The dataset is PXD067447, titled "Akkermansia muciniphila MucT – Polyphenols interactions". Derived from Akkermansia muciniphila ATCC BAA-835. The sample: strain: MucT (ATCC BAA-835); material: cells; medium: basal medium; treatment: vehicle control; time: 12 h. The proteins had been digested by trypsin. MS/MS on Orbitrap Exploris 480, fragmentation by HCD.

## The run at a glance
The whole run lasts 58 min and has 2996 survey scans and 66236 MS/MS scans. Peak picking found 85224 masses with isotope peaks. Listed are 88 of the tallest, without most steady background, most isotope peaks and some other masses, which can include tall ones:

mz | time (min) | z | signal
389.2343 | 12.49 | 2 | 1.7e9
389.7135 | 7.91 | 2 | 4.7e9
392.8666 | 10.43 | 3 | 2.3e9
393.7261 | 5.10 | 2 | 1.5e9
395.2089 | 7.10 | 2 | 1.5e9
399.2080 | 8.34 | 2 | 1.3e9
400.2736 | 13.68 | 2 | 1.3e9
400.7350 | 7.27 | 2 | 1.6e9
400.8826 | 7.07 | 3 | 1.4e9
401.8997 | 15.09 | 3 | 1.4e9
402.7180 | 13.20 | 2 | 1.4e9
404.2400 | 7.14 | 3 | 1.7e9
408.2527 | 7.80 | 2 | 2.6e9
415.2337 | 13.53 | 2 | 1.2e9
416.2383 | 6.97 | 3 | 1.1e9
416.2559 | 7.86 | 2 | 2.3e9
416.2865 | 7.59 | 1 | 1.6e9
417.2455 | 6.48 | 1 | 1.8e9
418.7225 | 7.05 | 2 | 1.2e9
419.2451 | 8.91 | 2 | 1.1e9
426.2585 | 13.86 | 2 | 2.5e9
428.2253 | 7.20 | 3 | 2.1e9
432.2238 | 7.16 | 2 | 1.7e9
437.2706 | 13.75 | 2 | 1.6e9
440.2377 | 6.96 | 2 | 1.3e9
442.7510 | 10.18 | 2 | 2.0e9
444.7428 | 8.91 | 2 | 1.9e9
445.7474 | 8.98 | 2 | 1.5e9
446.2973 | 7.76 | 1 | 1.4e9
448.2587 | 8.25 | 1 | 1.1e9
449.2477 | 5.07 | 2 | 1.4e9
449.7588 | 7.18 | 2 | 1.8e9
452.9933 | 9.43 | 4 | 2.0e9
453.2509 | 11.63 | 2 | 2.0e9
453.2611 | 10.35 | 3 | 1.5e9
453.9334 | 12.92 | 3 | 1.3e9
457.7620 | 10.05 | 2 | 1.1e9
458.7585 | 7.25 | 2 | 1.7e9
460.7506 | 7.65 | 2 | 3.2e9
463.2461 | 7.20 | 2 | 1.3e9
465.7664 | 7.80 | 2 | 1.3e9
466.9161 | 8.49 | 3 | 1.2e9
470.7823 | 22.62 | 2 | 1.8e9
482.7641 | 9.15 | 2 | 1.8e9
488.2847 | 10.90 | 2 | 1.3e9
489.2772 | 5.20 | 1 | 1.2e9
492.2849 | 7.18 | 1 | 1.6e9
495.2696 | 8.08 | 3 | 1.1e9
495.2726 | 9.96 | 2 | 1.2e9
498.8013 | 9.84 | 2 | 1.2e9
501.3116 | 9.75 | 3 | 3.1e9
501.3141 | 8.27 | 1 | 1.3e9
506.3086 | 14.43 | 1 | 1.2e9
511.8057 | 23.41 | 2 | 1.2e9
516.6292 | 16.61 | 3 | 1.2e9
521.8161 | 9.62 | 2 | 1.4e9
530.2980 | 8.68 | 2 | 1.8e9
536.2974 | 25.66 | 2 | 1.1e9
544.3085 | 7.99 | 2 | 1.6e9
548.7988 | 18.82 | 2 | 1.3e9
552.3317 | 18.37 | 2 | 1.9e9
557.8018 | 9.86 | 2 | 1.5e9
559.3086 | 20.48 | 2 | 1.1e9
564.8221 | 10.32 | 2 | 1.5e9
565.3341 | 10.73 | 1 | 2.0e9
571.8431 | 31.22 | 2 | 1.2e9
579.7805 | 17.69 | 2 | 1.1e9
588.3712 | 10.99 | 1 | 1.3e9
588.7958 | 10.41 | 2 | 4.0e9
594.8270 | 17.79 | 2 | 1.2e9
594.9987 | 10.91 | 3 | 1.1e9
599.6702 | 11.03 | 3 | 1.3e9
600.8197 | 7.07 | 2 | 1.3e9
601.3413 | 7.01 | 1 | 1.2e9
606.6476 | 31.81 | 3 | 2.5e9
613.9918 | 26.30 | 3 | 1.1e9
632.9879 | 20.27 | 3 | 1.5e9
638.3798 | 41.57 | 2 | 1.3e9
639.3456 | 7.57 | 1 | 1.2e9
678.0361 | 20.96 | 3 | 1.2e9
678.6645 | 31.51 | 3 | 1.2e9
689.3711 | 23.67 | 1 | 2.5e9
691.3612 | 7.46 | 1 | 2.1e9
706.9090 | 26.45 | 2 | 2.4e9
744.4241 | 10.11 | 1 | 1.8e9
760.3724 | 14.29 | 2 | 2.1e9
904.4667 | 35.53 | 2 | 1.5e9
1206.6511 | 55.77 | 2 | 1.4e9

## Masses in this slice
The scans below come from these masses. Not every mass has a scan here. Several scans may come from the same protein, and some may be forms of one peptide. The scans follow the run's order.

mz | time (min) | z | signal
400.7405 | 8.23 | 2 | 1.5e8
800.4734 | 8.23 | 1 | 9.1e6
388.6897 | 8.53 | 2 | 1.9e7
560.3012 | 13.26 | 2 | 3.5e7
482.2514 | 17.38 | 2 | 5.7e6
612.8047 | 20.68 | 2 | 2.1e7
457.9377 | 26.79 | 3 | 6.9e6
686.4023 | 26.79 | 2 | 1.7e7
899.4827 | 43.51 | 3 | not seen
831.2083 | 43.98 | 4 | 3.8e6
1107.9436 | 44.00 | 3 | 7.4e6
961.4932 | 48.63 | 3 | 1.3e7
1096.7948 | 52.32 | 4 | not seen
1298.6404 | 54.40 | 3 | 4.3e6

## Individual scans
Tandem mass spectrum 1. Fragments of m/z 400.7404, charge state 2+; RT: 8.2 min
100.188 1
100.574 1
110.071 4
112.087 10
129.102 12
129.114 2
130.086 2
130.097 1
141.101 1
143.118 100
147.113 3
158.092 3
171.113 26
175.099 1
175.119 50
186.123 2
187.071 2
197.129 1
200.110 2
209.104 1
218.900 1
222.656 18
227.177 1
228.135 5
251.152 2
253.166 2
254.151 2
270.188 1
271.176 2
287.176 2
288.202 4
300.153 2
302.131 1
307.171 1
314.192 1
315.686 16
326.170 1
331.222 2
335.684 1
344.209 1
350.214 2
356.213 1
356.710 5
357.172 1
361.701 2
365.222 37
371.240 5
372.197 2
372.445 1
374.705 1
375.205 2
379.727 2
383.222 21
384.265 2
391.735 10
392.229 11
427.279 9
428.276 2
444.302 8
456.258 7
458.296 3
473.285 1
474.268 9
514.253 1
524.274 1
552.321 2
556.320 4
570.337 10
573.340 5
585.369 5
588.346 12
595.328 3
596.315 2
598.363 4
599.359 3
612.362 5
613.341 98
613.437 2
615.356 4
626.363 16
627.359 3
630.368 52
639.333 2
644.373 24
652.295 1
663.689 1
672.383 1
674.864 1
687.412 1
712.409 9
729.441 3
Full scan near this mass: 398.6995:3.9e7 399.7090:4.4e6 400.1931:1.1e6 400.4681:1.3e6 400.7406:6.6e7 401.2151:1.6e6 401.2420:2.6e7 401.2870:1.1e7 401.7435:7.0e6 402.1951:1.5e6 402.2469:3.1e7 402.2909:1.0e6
Potential peptides:
1) AVGELRR - 99%
From: Beta sliding clamp (Amuc_0816, B2UQB4)
Interpreted peaks: y1 at 175.119, y2 at 331.222, y3 at 444.302, y4 at 573.340, y4(2+) at 287.176, y5 at 630.368, y5(2+) at 315.686, y6 at 729.441, y6(2+) at 365.222, b2 at 171.113, b3 at 228.135, b4 at 357.172, b6 at 626.363, y1-NH3 at 158.092, y2-NH3 at 314.192, y3-NH3 at 427.279, y4-NH3 at 556.320, y5-H2O at 612.362, y5-NH3 at 613.341, y5-NH3(2+) at 307.171, y6-NH3 at 712.409, y6-H2O(2+) at 356.213, y6-NH3(2+) at 356.710, a2 at 143.118, a6 at 598.363, prec-H2O(2+) at 391.735, prec-NH3(2+) at 392.229, int(GE) at 187.071, int(GEL) at 300.153, int(GELR) at 456.258, immonium R-NH3 at 112.087, immonium R at 129.114

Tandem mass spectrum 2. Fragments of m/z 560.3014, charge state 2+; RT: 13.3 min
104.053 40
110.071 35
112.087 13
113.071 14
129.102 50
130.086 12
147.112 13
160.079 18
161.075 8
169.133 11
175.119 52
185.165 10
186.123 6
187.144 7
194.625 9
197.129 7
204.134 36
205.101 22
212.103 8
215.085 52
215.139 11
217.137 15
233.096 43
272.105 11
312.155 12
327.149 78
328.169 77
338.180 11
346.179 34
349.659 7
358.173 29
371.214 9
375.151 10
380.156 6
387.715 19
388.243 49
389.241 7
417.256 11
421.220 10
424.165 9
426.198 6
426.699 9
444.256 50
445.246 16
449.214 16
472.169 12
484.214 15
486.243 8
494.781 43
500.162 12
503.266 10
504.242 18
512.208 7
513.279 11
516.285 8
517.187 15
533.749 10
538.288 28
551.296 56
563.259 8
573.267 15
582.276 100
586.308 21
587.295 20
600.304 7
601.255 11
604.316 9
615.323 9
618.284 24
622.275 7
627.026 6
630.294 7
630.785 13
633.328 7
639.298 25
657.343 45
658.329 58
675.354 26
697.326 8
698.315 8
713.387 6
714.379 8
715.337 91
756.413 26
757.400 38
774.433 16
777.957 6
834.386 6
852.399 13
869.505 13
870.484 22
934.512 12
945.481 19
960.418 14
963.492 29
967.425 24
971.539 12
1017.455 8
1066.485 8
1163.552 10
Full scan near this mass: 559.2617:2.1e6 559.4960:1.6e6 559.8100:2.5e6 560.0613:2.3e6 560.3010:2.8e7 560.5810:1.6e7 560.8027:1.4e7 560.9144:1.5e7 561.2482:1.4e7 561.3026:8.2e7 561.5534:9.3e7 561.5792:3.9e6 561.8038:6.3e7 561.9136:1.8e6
Potential peptides:
1) MTLVATDGRR - 99%
From: Beta sliding clamp (Amuc_0816, B2UQB4)
Interpreted peaks: y1 at 175.119, y3 at 388.243, y4 at 503.266, y5 at 604.316, y6 at 675.354, y6(2+) at 338.180, y7(2+) at 387.715, y8(2+) at 444.256, y9(2+) at 494.781, b2 at 233.096, b3 at 346.179, b4 at 445.246, b5 at 516.285, b9 at 945.481, y3-NH3 at 371.214, y4-NH3 at 486.243, y5-H2O at 586.308, y5-NH3 at 587.295, y6-H2O at 657.343, y6-NH3 at 658.329, y7-H2O at 756.413, y7-NH3 at 757.400, y8-NH3 at 870.484, b2-H2O at 215.085, b3-H2O at 328.169, a2 at 205.101, a4 at 417.256, prec-H2O(2+) at 551.296, int(TL-CO) at 187.144, int(TL-H2O) at 197.129, int(TL) at 215.139, immonium M at 104.053, immonium R-NH3 at 112.087

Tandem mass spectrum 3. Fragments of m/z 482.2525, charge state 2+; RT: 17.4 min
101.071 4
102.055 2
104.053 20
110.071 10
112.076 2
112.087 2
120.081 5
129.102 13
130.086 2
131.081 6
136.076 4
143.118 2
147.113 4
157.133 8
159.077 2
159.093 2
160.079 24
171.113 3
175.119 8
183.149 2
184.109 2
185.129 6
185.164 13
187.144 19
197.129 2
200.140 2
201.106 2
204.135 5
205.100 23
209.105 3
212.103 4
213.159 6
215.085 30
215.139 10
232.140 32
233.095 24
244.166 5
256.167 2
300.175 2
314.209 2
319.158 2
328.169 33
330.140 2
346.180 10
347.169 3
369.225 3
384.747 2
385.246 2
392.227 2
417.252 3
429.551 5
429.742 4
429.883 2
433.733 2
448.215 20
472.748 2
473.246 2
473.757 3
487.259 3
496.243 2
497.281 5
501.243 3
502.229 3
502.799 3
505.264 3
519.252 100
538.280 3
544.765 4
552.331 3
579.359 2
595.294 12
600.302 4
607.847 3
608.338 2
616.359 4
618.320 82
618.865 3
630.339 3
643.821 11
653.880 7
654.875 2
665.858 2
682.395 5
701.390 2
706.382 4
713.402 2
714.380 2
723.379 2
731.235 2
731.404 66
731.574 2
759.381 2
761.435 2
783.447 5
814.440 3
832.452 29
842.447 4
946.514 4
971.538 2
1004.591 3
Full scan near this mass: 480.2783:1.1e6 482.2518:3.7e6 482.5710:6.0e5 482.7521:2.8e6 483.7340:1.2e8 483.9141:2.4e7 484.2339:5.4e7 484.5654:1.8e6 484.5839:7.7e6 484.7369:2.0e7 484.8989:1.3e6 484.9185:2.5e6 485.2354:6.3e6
Relative to scan 2, the neutral mass is about 156.10 Da lighter. The peaks in common include that scan's b2, b3 and y1. Shifted by that mass: that scan's y3 to 232.140 (y2 here), y4 to 347.169 (y3 here), y5 to 448.215 (y4 here), y6 to 519.252 (y5 here).
Potential peptides:
1) MTLVATDGR - 99%
From: Beta sliding clamp (Amuc_0816, B2UQB4)
Interpreted peaks: y1 at 175.119, y2 at 232.140, y3 at 347.169, y4 at 448.215, y5 at 519.252, y6 at 618.320, y7 at 731.404, y8 at 832.452, b2 at 233.095, b3 at 346.180, y3-NH3 at 330.140, y5-H2O at 501.243, y5-NH3 at 502.229, y7-NH3 at 714.380, y8-H2O at 814.440, b2-H2O at 215.085, b3-H2O at 328.169, a2 at 205.100, prec-H2O(2+) at 473.246, int(VA-CO) at 143.118, int(VA) at 171.113, int(LV-CO) at 185.164, int(TL-CO) at 187.144, int(TL-H2O) at 197.129, int(LV) at 213.159, int(TL) at 215.139, int(TLV) at 314.209, int(TLVA) at 385.246, immonium M at 104.053, immonium R-NH3 at 112.087
Apparently also in the isolation window: LAAIEYTGKGAPPR, charge 3, m/z 481.94; its peaks: b2 at 185.129, b3 at 256.167, y3 at 369.225, y5 at 497.281, y7 at 682.395, y8 at 783.447, y9 at 946.514

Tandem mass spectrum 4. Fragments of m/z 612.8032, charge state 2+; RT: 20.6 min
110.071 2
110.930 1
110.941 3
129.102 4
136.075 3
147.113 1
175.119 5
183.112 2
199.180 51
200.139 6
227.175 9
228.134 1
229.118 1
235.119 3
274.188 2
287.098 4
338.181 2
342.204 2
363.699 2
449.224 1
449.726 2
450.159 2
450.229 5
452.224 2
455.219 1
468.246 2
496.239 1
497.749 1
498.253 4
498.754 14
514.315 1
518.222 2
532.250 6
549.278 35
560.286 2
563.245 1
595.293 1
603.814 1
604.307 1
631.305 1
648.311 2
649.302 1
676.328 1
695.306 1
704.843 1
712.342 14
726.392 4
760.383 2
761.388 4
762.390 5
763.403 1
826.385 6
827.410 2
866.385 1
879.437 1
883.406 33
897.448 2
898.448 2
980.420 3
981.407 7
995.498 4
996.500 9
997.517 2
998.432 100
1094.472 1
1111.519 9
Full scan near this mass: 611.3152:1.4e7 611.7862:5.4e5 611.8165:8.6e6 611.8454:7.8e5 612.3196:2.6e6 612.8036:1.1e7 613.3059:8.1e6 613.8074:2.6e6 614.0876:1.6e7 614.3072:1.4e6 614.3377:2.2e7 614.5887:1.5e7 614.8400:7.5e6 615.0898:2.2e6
Potential peptides:
1) LIDGNYPNYR - 99%
From: Beta sliding clamp (Amuc_0816, B2UQB4)
Interpreted peaks: y1 at 175.119, y2 at 338.181, y3 at 452.224, y4 at 549.278, y5 at 712.342, y6 at 826.385, y7 at 883.406, y8 at 998.432, y9 at 1111.519, b2 at 227.175, b3 at 342.204, b6 at 676.328, y4-NH3 at 532.250, y7-NH3 at 866.385, y8-H2O at 980.420, y8-NH3 at 981.407, b5-NH3 at 496.239, a2 at 199.180, int(ID) at 229.118, int(DGN) at 287.098, int(DGNY) at 450.159, immonium Y at 136.075

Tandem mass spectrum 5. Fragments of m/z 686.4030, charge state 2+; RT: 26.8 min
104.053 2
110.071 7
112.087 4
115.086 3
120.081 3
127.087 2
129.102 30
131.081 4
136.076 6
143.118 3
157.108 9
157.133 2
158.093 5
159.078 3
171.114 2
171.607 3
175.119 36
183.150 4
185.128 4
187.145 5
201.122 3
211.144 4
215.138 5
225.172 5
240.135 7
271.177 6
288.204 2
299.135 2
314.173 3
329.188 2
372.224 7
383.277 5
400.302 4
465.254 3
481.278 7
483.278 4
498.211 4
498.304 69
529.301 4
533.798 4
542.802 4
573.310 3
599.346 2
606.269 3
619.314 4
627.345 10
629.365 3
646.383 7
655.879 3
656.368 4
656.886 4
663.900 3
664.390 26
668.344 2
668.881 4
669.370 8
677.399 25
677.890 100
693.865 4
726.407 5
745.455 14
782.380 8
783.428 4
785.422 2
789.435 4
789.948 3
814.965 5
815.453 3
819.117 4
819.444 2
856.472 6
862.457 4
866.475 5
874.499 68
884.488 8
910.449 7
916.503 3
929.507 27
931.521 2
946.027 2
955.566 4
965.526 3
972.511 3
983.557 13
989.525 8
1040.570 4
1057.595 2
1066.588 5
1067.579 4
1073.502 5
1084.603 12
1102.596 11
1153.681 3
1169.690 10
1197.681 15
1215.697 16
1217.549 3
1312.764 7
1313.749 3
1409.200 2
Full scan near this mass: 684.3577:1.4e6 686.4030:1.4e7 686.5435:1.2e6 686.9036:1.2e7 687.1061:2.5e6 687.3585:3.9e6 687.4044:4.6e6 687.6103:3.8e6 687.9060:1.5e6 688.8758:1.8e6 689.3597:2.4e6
Potential peptides:
1) RLLDEVGTVTIR - 99%
From: Beta sliding clamp (Amuc_0816, B2UQB4)
Interpreted peaks: y1 at 175.119, y2 at 288.204, y6 at 646.383, y7 at 745.455, y8 at 874.499, y9 at 989.525, y10 at 1102.596, y11 at 1215.697, b3 at 383.277, b4 at 498.304, b5 at 627.345, b6 at 726.407, b7 at 783.428, b8 at 884.488, b9 at 983.557, b10 at 1084.603, b10(2+) at 542.802, b11 at 1197.681, b11(2+) at 599.346, y1-H2O at 157.108, y1-NH3 at 158.093, y2-NH3 at 271.177, y3-NH3 at 372.224, y6-NH3 at 629.365, y9-NH3 at 972.511, b4-NH3 at 481.278, b8-H2O at 866.475, b9-H2O(2+) at 483.278, b10-H2O at 1066.588, b10-NH3 at 1067.579, b10-H2O(2+) at 533.798, a11 at 1169.690, prec-H2O(2+) at 677.399, prec-NH3(2+) at 677.890, int(GT-CO) at 131.081, int(GT) at 159.078, int(TI-CO) at 187.145, int(TV) at 201.122, int(TI) at 215.138, immonium R-NH3 at 112.087

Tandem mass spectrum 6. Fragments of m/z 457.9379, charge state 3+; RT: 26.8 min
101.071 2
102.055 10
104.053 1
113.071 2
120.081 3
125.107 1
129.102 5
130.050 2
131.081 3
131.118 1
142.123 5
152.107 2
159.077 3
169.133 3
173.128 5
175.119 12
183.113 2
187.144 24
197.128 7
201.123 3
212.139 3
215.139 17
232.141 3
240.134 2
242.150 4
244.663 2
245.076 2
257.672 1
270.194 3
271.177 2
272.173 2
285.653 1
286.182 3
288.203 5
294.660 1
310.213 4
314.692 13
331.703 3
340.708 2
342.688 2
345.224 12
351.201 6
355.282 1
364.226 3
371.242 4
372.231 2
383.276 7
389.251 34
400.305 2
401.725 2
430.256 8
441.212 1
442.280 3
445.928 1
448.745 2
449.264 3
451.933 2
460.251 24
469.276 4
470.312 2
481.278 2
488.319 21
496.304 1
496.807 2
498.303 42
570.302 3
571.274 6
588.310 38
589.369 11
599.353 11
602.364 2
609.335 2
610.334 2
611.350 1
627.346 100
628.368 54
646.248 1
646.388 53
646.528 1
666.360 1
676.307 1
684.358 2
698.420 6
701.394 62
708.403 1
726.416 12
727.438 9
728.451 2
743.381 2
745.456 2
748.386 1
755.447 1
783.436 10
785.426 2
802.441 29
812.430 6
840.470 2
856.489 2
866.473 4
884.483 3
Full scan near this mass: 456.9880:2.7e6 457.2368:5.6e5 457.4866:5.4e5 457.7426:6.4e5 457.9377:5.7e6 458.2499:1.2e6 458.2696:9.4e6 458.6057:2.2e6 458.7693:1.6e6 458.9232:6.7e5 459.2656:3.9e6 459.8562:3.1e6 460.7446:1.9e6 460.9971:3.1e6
Same neutral mass as scan 5, at another charge and at about the same time. The peaks in common include that scan's b5, b6, b7, b8, y1, y2, y6 and y7.
Potential peptides:
1) RLLDEVGTVTIR - 99%
From: Beta sliding clamp (Amuc_0816, B2UQB4)
Interpreted peaks: y1 at 175.119, y2 at 288.203, y3 at 389.251, y4 at 488.319, y4(2+) at 244.663, y5 at 589.369, y6 at 646.388, y7 at 745.456, b2 at 270.194, b3 at 383.276, b4 at 498.303, b5 at 627.346, b6 at 726.416, b7 at 783.436, b8 at 884.483, y2-NH3 at 271.177, y3-H2O at 371.242, y4-H2O at 470.312, y5-H2O(2+) at 286.182, y6-H2O(2+) at 314.692, y7-H2O(2+) at 364.226, y8-H2O at 856.489, b4-NH3 at 481.278, b5-H2O at 609.335, b6-H2O at 708.403, b8-H2O at 866.473, a3 at 355.282, a5 at 599.353, a6 at 698.420, prec-H2O(3+) at 451.933, int(GT-CO) at 131.081, int(GT) at 159.077, int(TV-CO) at 173.128, int(TV-H2O) at 183.113, int(TI-CO) at 187.144, int(TI-H2O) at 197.128, int(TV) at 201.123, int(TI) at 215.139, int(DE) at 245.076, immonium E at 102.055

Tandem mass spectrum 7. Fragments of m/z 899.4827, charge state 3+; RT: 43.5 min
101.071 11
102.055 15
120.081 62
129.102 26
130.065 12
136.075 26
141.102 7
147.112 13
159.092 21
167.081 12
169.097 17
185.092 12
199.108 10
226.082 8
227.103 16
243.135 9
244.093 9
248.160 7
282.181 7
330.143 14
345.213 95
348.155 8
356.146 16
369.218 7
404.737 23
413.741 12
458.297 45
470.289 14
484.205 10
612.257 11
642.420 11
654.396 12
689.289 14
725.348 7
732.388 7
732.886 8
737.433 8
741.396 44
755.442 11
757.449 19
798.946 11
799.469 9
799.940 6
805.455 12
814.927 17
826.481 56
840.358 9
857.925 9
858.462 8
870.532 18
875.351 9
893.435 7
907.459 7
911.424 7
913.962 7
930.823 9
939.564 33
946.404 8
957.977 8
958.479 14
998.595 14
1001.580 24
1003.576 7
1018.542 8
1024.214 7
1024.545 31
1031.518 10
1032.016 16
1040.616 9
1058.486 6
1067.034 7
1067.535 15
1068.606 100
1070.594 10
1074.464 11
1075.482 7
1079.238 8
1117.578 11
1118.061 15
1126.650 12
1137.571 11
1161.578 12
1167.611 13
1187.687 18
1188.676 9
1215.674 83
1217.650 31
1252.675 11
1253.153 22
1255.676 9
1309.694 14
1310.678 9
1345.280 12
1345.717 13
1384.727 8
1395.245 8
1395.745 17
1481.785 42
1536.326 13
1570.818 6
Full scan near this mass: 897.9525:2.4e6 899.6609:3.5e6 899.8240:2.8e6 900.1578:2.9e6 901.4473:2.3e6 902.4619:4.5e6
Potential peptides:
1) RLALAETALEFPEEQQLDAILPTK - 90%
From: Beta sliding clamp (Amuc_0816, B2UQB4)
Interpreted peaks: y1 at 147.112, y2 at 248.160, y3 at 345.213, y4 at 458.297, y6 at 642.420, y7 at 757.449, y8 at 870.532, y9 at 998.595, y10 at 1126.650, y11 at 1255.676, y12 at 1384.727, y13 at 1481.785, y13(2+) at 741.396, y14(2+) at 814.927, b6 at 654.396, b7 at 755.442, b8 at 826.481, b8(2+) at 413.741, b9 at 939.564, b9(2+) at 470.289, b10 at 1068.606, b11 at 1215.674, b14 at 1570.818, b16(2+) at 913.962, y1-H2O at 129.102, y13-H2O(2+) at 732.388, y13-NH3(2+) at 732.886, b7-H2O at 737.433, b7-H2O(2+) at 369.218, b8-H2O(2+) at 404.737, b21-H2O(2+) at 1167.611, a10 at 1040.616, a11 at 1187.687, int(PT) at 199.108, int(PE) at 227.103, int(LE) at 243.135, int(PEE) at 356.146, int(PEEQ) at 484.205, int(PEEQQL) at 725.348, immonium Q at 101.071, immonium E at 102.055, immonium F at 120.081
Apparently also in the isolation window: QNPEGYWAQPSYPALTALAVTAYMRDPANQGKPVPEYIRK, charge 5, m/z 899.05; its peaks: b6 at 689.289, y6 at 805.455, b8 at 946.404, y8 at 1001.580, b9 at 1074.464

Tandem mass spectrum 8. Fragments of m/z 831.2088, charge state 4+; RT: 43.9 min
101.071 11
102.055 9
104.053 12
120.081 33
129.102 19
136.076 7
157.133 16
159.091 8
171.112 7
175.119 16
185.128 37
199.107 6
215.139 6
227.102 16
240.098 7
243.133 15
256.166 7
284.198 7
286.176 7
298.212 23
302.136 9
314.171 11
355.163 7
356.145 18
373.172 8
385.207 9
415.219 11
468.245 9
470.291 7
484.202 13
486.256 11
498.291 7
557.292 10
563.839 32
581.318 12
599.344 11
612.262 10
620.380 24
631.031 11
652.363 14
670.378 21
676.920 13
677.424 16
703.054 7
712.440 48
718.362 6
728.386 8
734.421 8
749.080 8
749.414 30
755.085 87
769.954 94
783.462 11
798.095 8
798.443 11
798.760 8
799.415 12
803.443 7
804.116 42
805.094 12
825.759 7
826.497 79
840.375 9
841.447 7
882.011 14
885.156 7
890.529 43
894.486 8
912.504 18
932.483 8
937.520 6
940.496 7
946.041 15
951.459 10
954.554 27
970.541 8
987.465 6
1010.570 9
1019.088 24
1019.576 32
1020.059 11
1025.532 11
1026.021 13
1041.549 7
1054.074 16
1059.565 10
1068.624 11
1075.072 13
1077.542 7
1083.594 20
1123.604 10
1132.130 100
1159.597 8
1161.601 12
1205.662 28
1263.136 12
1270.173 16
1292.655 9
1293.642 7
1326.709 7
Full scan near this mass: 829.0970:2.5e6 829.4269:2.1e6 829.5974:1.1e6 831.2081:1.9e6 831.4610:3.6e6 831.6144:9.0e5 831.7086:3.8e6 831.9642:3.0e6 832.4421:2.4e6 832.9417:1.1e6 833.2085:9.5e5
Potential peptides:
1) LALAETALEFPEEQQLDAILPTKAVGELRR - 99%
From: Beta sliding clamp (Amuc_0816, B2UQB4)
Interpreted peaks: y1 at 175.119, y10(2+) at 563.839, y11(2+) at 620.380, y12(2+) at 676.920, y13(2+) at 712.440, y14(2+) at 769.954, y15(2+) at 826.497, y16(2+) at 890.529, y17(2+) at 954.554, y19(2+) at 1083.594, y20(2+) at 1132.130, y20(3+) at 755.085, y21(2+) at 1205.662, y21(3+) at 804.116, y22(2+) at 1270.173, y23(2+) at 1326.709, b2 at 185.128, b3 at 298.212, b5 at 498.291, b6 at 599.344, b7 at 670.378, b8 at 783.462, b9 at 912.504, b10 at 1059.565, y16-NH3(2+) at 882.011, y17-NH3(2+) at 946.041, y18-NH3(2+) at 1010.570, y20-NH3(2+) at 1123.604, b7-H2O at 652.363, b9-H2O at 894.486, a2 at 157.133, int(AV) at 171.112, int(PT) at 199.107, int(LE-CO) at 215.139, int(PE) at 227.102, int(LE) at 243.133, int(ALA) at 256.166, int(TAL) at 286.176, int(AET) at 302.136, int(LAE) at 314.171, int(PEE) at 356.145, int(AETA) at 373.172, int(ALAE) at 385.207, int(LAET) at 415.219, int(PEEQ) at 484.202, int(PEEQQ) at 612.262, immonium Q at 101.071, immonium E at 102.055, immonium F at 120.081, y12(2+)+i at 677.424

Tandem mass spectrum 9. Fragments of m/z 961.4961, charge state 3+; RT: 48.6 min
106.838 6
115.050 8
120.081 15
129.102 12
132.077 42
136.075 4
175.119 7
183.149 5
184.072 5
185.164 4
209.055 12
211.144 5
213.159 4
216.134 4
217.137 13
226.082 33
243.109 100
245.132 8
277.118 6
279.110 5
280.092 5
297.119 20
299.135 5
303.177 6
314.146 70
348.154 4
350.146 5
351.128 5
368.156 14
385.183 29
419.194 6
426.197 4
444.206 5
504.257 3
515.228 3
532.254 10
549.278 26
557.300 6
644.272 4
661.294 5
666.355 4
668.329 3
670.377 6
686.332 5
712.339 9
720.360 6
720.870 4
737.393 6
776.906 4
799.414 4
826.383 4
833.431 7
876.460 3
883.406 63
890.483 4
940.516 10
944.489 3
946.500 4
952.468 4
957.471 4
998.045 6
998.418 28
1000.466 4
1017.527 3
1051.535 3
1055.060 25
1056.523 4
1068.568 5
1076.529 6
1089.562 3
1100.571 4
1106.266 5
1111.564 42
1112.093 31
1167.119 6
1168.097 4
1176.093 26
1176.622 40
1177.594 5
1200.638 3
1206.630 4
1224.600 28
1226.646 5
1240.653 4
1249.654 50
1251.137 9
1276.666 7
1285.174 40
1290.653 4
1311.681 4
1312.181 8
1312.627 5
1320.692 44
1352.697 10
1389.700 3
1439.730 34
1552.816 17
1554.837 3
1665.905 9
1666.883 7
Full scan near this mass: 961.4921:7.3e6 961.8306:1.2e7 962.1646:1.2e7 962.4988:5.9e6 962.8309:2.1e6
Compared with scan 4, the neutral mass is about 1657.87 Da heavier. Recurring here: scan 4's y1, y4, y5, y6, y7 and y8.
Potential peptides:
1) NQAAFEINDTLLISKLIDGNYPNYR - 99%
From: Beta sliding clamp (Amuc_0816, B2UQB4)
Interpreted peaks: y1 at 175.119, y4 at 549.278, y5 at 712.339, y6 at 826.383, y7 at 883.406, y8 at 998.418, y10 at 1224.600, y11 at 1352.697, y12 at 1439.730, y12(2+) at 720.360, y13 at 1552.816, y13(2+) at 776.906, y14 at 1665.905, y16(2+) at 940.516, y17(2+) at 998.045, y18(2+) at 1055.060, y21(2+) at 1249.654, y22(2+) at 1285.174, y23(2+) at 1320.692, b2 at 243.109, b3 at 314.146, b4 at 385.183, b5 at 532.254, b6 at 661.294, y11-NH3(2+) at 668.329, y20-H2O(2+) at 1167.119, y21-H2O(2+) at 1240.653, y22-NH3(2+) at 1276.666, y23-H2O(2+) at 1311.681, y23-NH3(2+) at 1312.181, b2-NH3 at 226.082, b3-NH3 at 297.119, b4-NH3 at 368.156, b5-NH3 at 515.228, b6-NH3 at 644.272, a5 at 504.257, int(SK) at 216.134, int(FE) at 277.118, int(AFE) at 348.154, int(AAFE) at 419.194, int(INDT) at 444.206, immonium F at 120.081, immonium Y at 136.075

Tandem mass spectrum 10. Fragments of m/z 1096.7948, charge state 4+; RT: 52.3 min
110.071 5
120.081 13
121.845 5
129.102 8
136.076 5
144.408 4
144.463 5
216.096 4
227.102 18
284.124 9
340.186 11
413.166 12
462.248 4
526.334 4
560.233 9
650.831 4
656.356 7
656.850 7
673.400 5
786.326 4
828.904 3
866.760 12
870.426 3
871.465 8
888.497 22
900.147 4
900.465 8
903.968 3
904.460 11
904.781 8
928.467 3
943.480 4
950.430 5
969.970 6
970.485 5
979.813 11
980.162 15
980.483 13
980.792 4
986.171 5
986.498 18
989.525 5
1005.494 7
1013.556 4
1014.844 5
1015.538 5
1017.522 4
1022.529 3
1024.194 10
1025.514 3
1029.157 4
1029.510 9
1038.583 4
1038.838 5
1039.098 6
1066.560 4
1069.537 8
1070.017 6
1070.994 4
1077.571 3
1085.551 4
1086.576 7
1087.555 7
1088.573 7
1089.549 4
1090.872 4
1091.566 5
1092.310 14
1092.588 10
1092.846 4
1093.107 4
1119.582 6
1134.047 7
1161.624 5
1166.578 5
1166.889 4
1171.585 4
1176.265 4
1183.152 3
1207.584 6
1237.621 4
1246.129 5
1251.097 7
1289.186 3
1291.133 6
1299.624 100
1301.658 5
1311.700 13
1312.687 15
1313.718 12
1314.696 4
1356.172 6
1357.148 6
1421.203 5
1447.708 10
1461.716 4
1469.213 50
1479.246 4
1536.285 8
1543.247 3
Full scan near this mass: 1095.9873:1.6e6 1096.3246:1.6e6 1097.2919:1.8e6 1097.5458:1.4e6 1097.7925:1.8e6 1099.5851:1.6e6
Potential peptides:
1) SQFKLNGLPADEFPELPSFEQATVYQVEQNMLRDC[+71.0371]IR - 35%
From: Beta sliding clamp (Amuc_0816, B2UQB4), if the peptide is right
Interpreted peaks: y3 at 462.248, y8 at 1091.566, y15(2+) at 969.970, y16(2+) at 1005.494, y17(2+) at 1069.537, y18(2+) at 1134.047, y19(2+) at 1207.584, y20(2+) at 1251.097, y21(2+) at 1299.624, y21(3+) at 866.760, y22(2+) at 1356.172, y22(3+) at 904.460, y24(3+) at 979.813, b2 at 216.096, b8 at 888.497, b12(2+) at 650.831, b13 at 1447.708, b26(2+) at 1469.213, y21-NH3(2+) at 1291.133, b8-NH3 at 871.465, b10-H2O at 1038.583, b15-NH3(2+) at 828.904, int(PE) at 227.102, int(PAD) at 284.124, int(PEL) at 340.186, int(PADE) at 413.166, int(PADEF) at 560.233, immonium F at 120.081, immonium Y at 136.076

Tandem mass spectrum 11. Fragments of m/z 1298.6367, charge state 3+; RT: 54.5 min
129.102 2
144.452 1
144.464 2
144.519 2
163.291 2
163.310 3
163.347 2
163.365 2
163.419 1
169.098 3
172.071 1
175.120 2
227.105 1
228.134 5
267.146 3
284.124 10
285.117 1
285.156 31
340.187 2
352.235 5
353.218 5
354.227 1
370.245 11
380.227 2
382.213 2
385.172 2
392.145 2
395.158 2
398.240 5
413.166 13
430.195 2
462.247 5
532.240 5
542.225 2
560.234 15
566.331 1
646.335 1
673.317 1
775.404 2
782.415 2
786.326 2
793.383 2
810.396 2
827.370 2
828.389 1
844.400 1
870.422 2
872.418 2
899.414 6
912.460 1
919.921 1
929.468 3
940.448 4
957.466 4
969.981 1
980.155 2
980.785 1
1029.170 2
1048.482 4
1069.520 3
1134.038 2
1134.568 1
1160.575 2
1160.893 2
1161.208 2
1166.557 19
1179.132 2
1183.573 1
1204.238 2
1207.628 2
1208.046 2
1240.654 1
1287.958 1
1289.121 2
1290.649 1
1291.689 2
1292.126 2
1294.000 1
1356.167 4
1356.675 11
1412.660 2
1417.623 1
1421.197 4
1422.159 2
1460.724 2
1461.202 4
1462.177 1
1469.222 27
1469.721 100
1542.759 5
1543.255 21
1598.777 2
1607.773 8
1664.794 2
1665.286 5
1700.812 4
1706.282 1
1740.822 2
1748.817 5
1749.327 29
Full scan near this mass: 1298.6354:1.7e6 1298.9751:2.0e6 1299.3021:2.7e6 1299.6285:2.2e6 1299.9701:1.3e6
Potential peptides:
1) LNGLPADEFPELPSFEQATVYQVEQNMLRDC[+71.0371]IR - 40%
From: Beta sliding clamp (Amuc_0816, B2UQB4), if the peptide is right
Interpreted peaks: y1 at 175.120, y3 at 462.247, y15(2+) at 969.981, y17(2+) at 1069.520, y18(2+) at 1134.038, y22(2+) at 1356.167, y24(2+) at 1469.222, y25(2+) at 1542.759, y27(2+) at 1664.794, y29(2+) at 1748.817, b2 at 228.134, b3 at 285.156, b4 at 398.240, b6 at 566.331, b8 at 810.396, b9 at 957.466, b11 at 1183.573, y24-NH3(2+) at 1460.724, y26-NH3(2+) at 1598.777, b3-H2O at 267.146, b4-H2O at 380.227, b8-NH3 at 793.383, b9-NH3 at 940.448, b11-NH3 at 1166.557, a4 at 370.245, a9 at 929.468, int(PAD) at 284.124, int(PEL) at 340.187, int(DEF) at 392.145, int(PADE) at 413.166, int(EQAT) at 430.195, int(PADEF) at 560.234, y22(2+)+i at 1356.675, y27(2+)+i at 1665.286

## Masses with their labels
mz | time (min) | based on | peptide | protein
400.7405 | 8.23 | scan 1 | AVGELRR | Beta sliding clamp (B2UQB4)
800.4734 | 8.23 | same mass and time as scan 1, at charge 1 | AVGELRR | Beta sliding clamp (B2UQB4)
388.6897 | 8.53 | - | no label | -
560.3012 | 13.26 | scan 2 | MTLVATDGRR | Beta sliding clamp (B2UQB4)
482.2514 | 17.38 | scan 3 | MTLVATDGR | Beta sliding clamp (B2UQB4)
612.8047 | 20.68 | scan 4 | LIDGNYPNYR | Beta sliding clamp (B2UQB4)
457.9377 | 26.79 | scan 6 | RLLDEVGTVTIR | Beta sliding clamp (B2UQB4)
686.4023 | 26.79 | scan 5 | RLLDEVGTVTIR | Beta sliding clamp (B2UQB4)
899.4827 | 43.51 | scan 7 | RLALAETALEFPEEQQLDAILPTK | Beta sliding clamp (B2UQB4)
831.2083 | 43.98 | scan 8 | LALAETALEFPEEQQLDAILPTKAVGELRR | Beta sliding clamp (B2UQB4)
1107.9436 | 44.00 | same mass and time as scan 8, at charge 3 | LALAETALEFPEEQQLDAILPTKAVGELRR | Beta sliding clamp (B2UQB4)
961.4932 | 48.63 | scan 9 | NQAAFEINDTLLISKLIDGNYPNYR | Beta sliding clamp (B2UQB4)
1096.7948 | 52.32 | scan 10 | SQFKLNGLPADEFPELPSFEQATVYQVEQNMLRDC[+71.0371]IR (only a guess) | Beta sliding clamp (B2UQB4), if the peptide is right
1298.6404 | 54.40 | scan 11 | LNGLPADEFPELPSFEQATVYQVEQNMLRDC[+71.0371]IR (only a guess) | Beta sliding clamp (B2UQB4), if the peptide is right

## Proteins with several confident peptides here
- Scans 1, 2, 3, 4, 5, 6, 7, 8 and 9: 8 peptides of Beta sliding clamp (Amuc_0816, B2UQB4). These scans cover residues 166-216 and 220-244 of its 366 residues. Scans 10 and 11 may belong here too.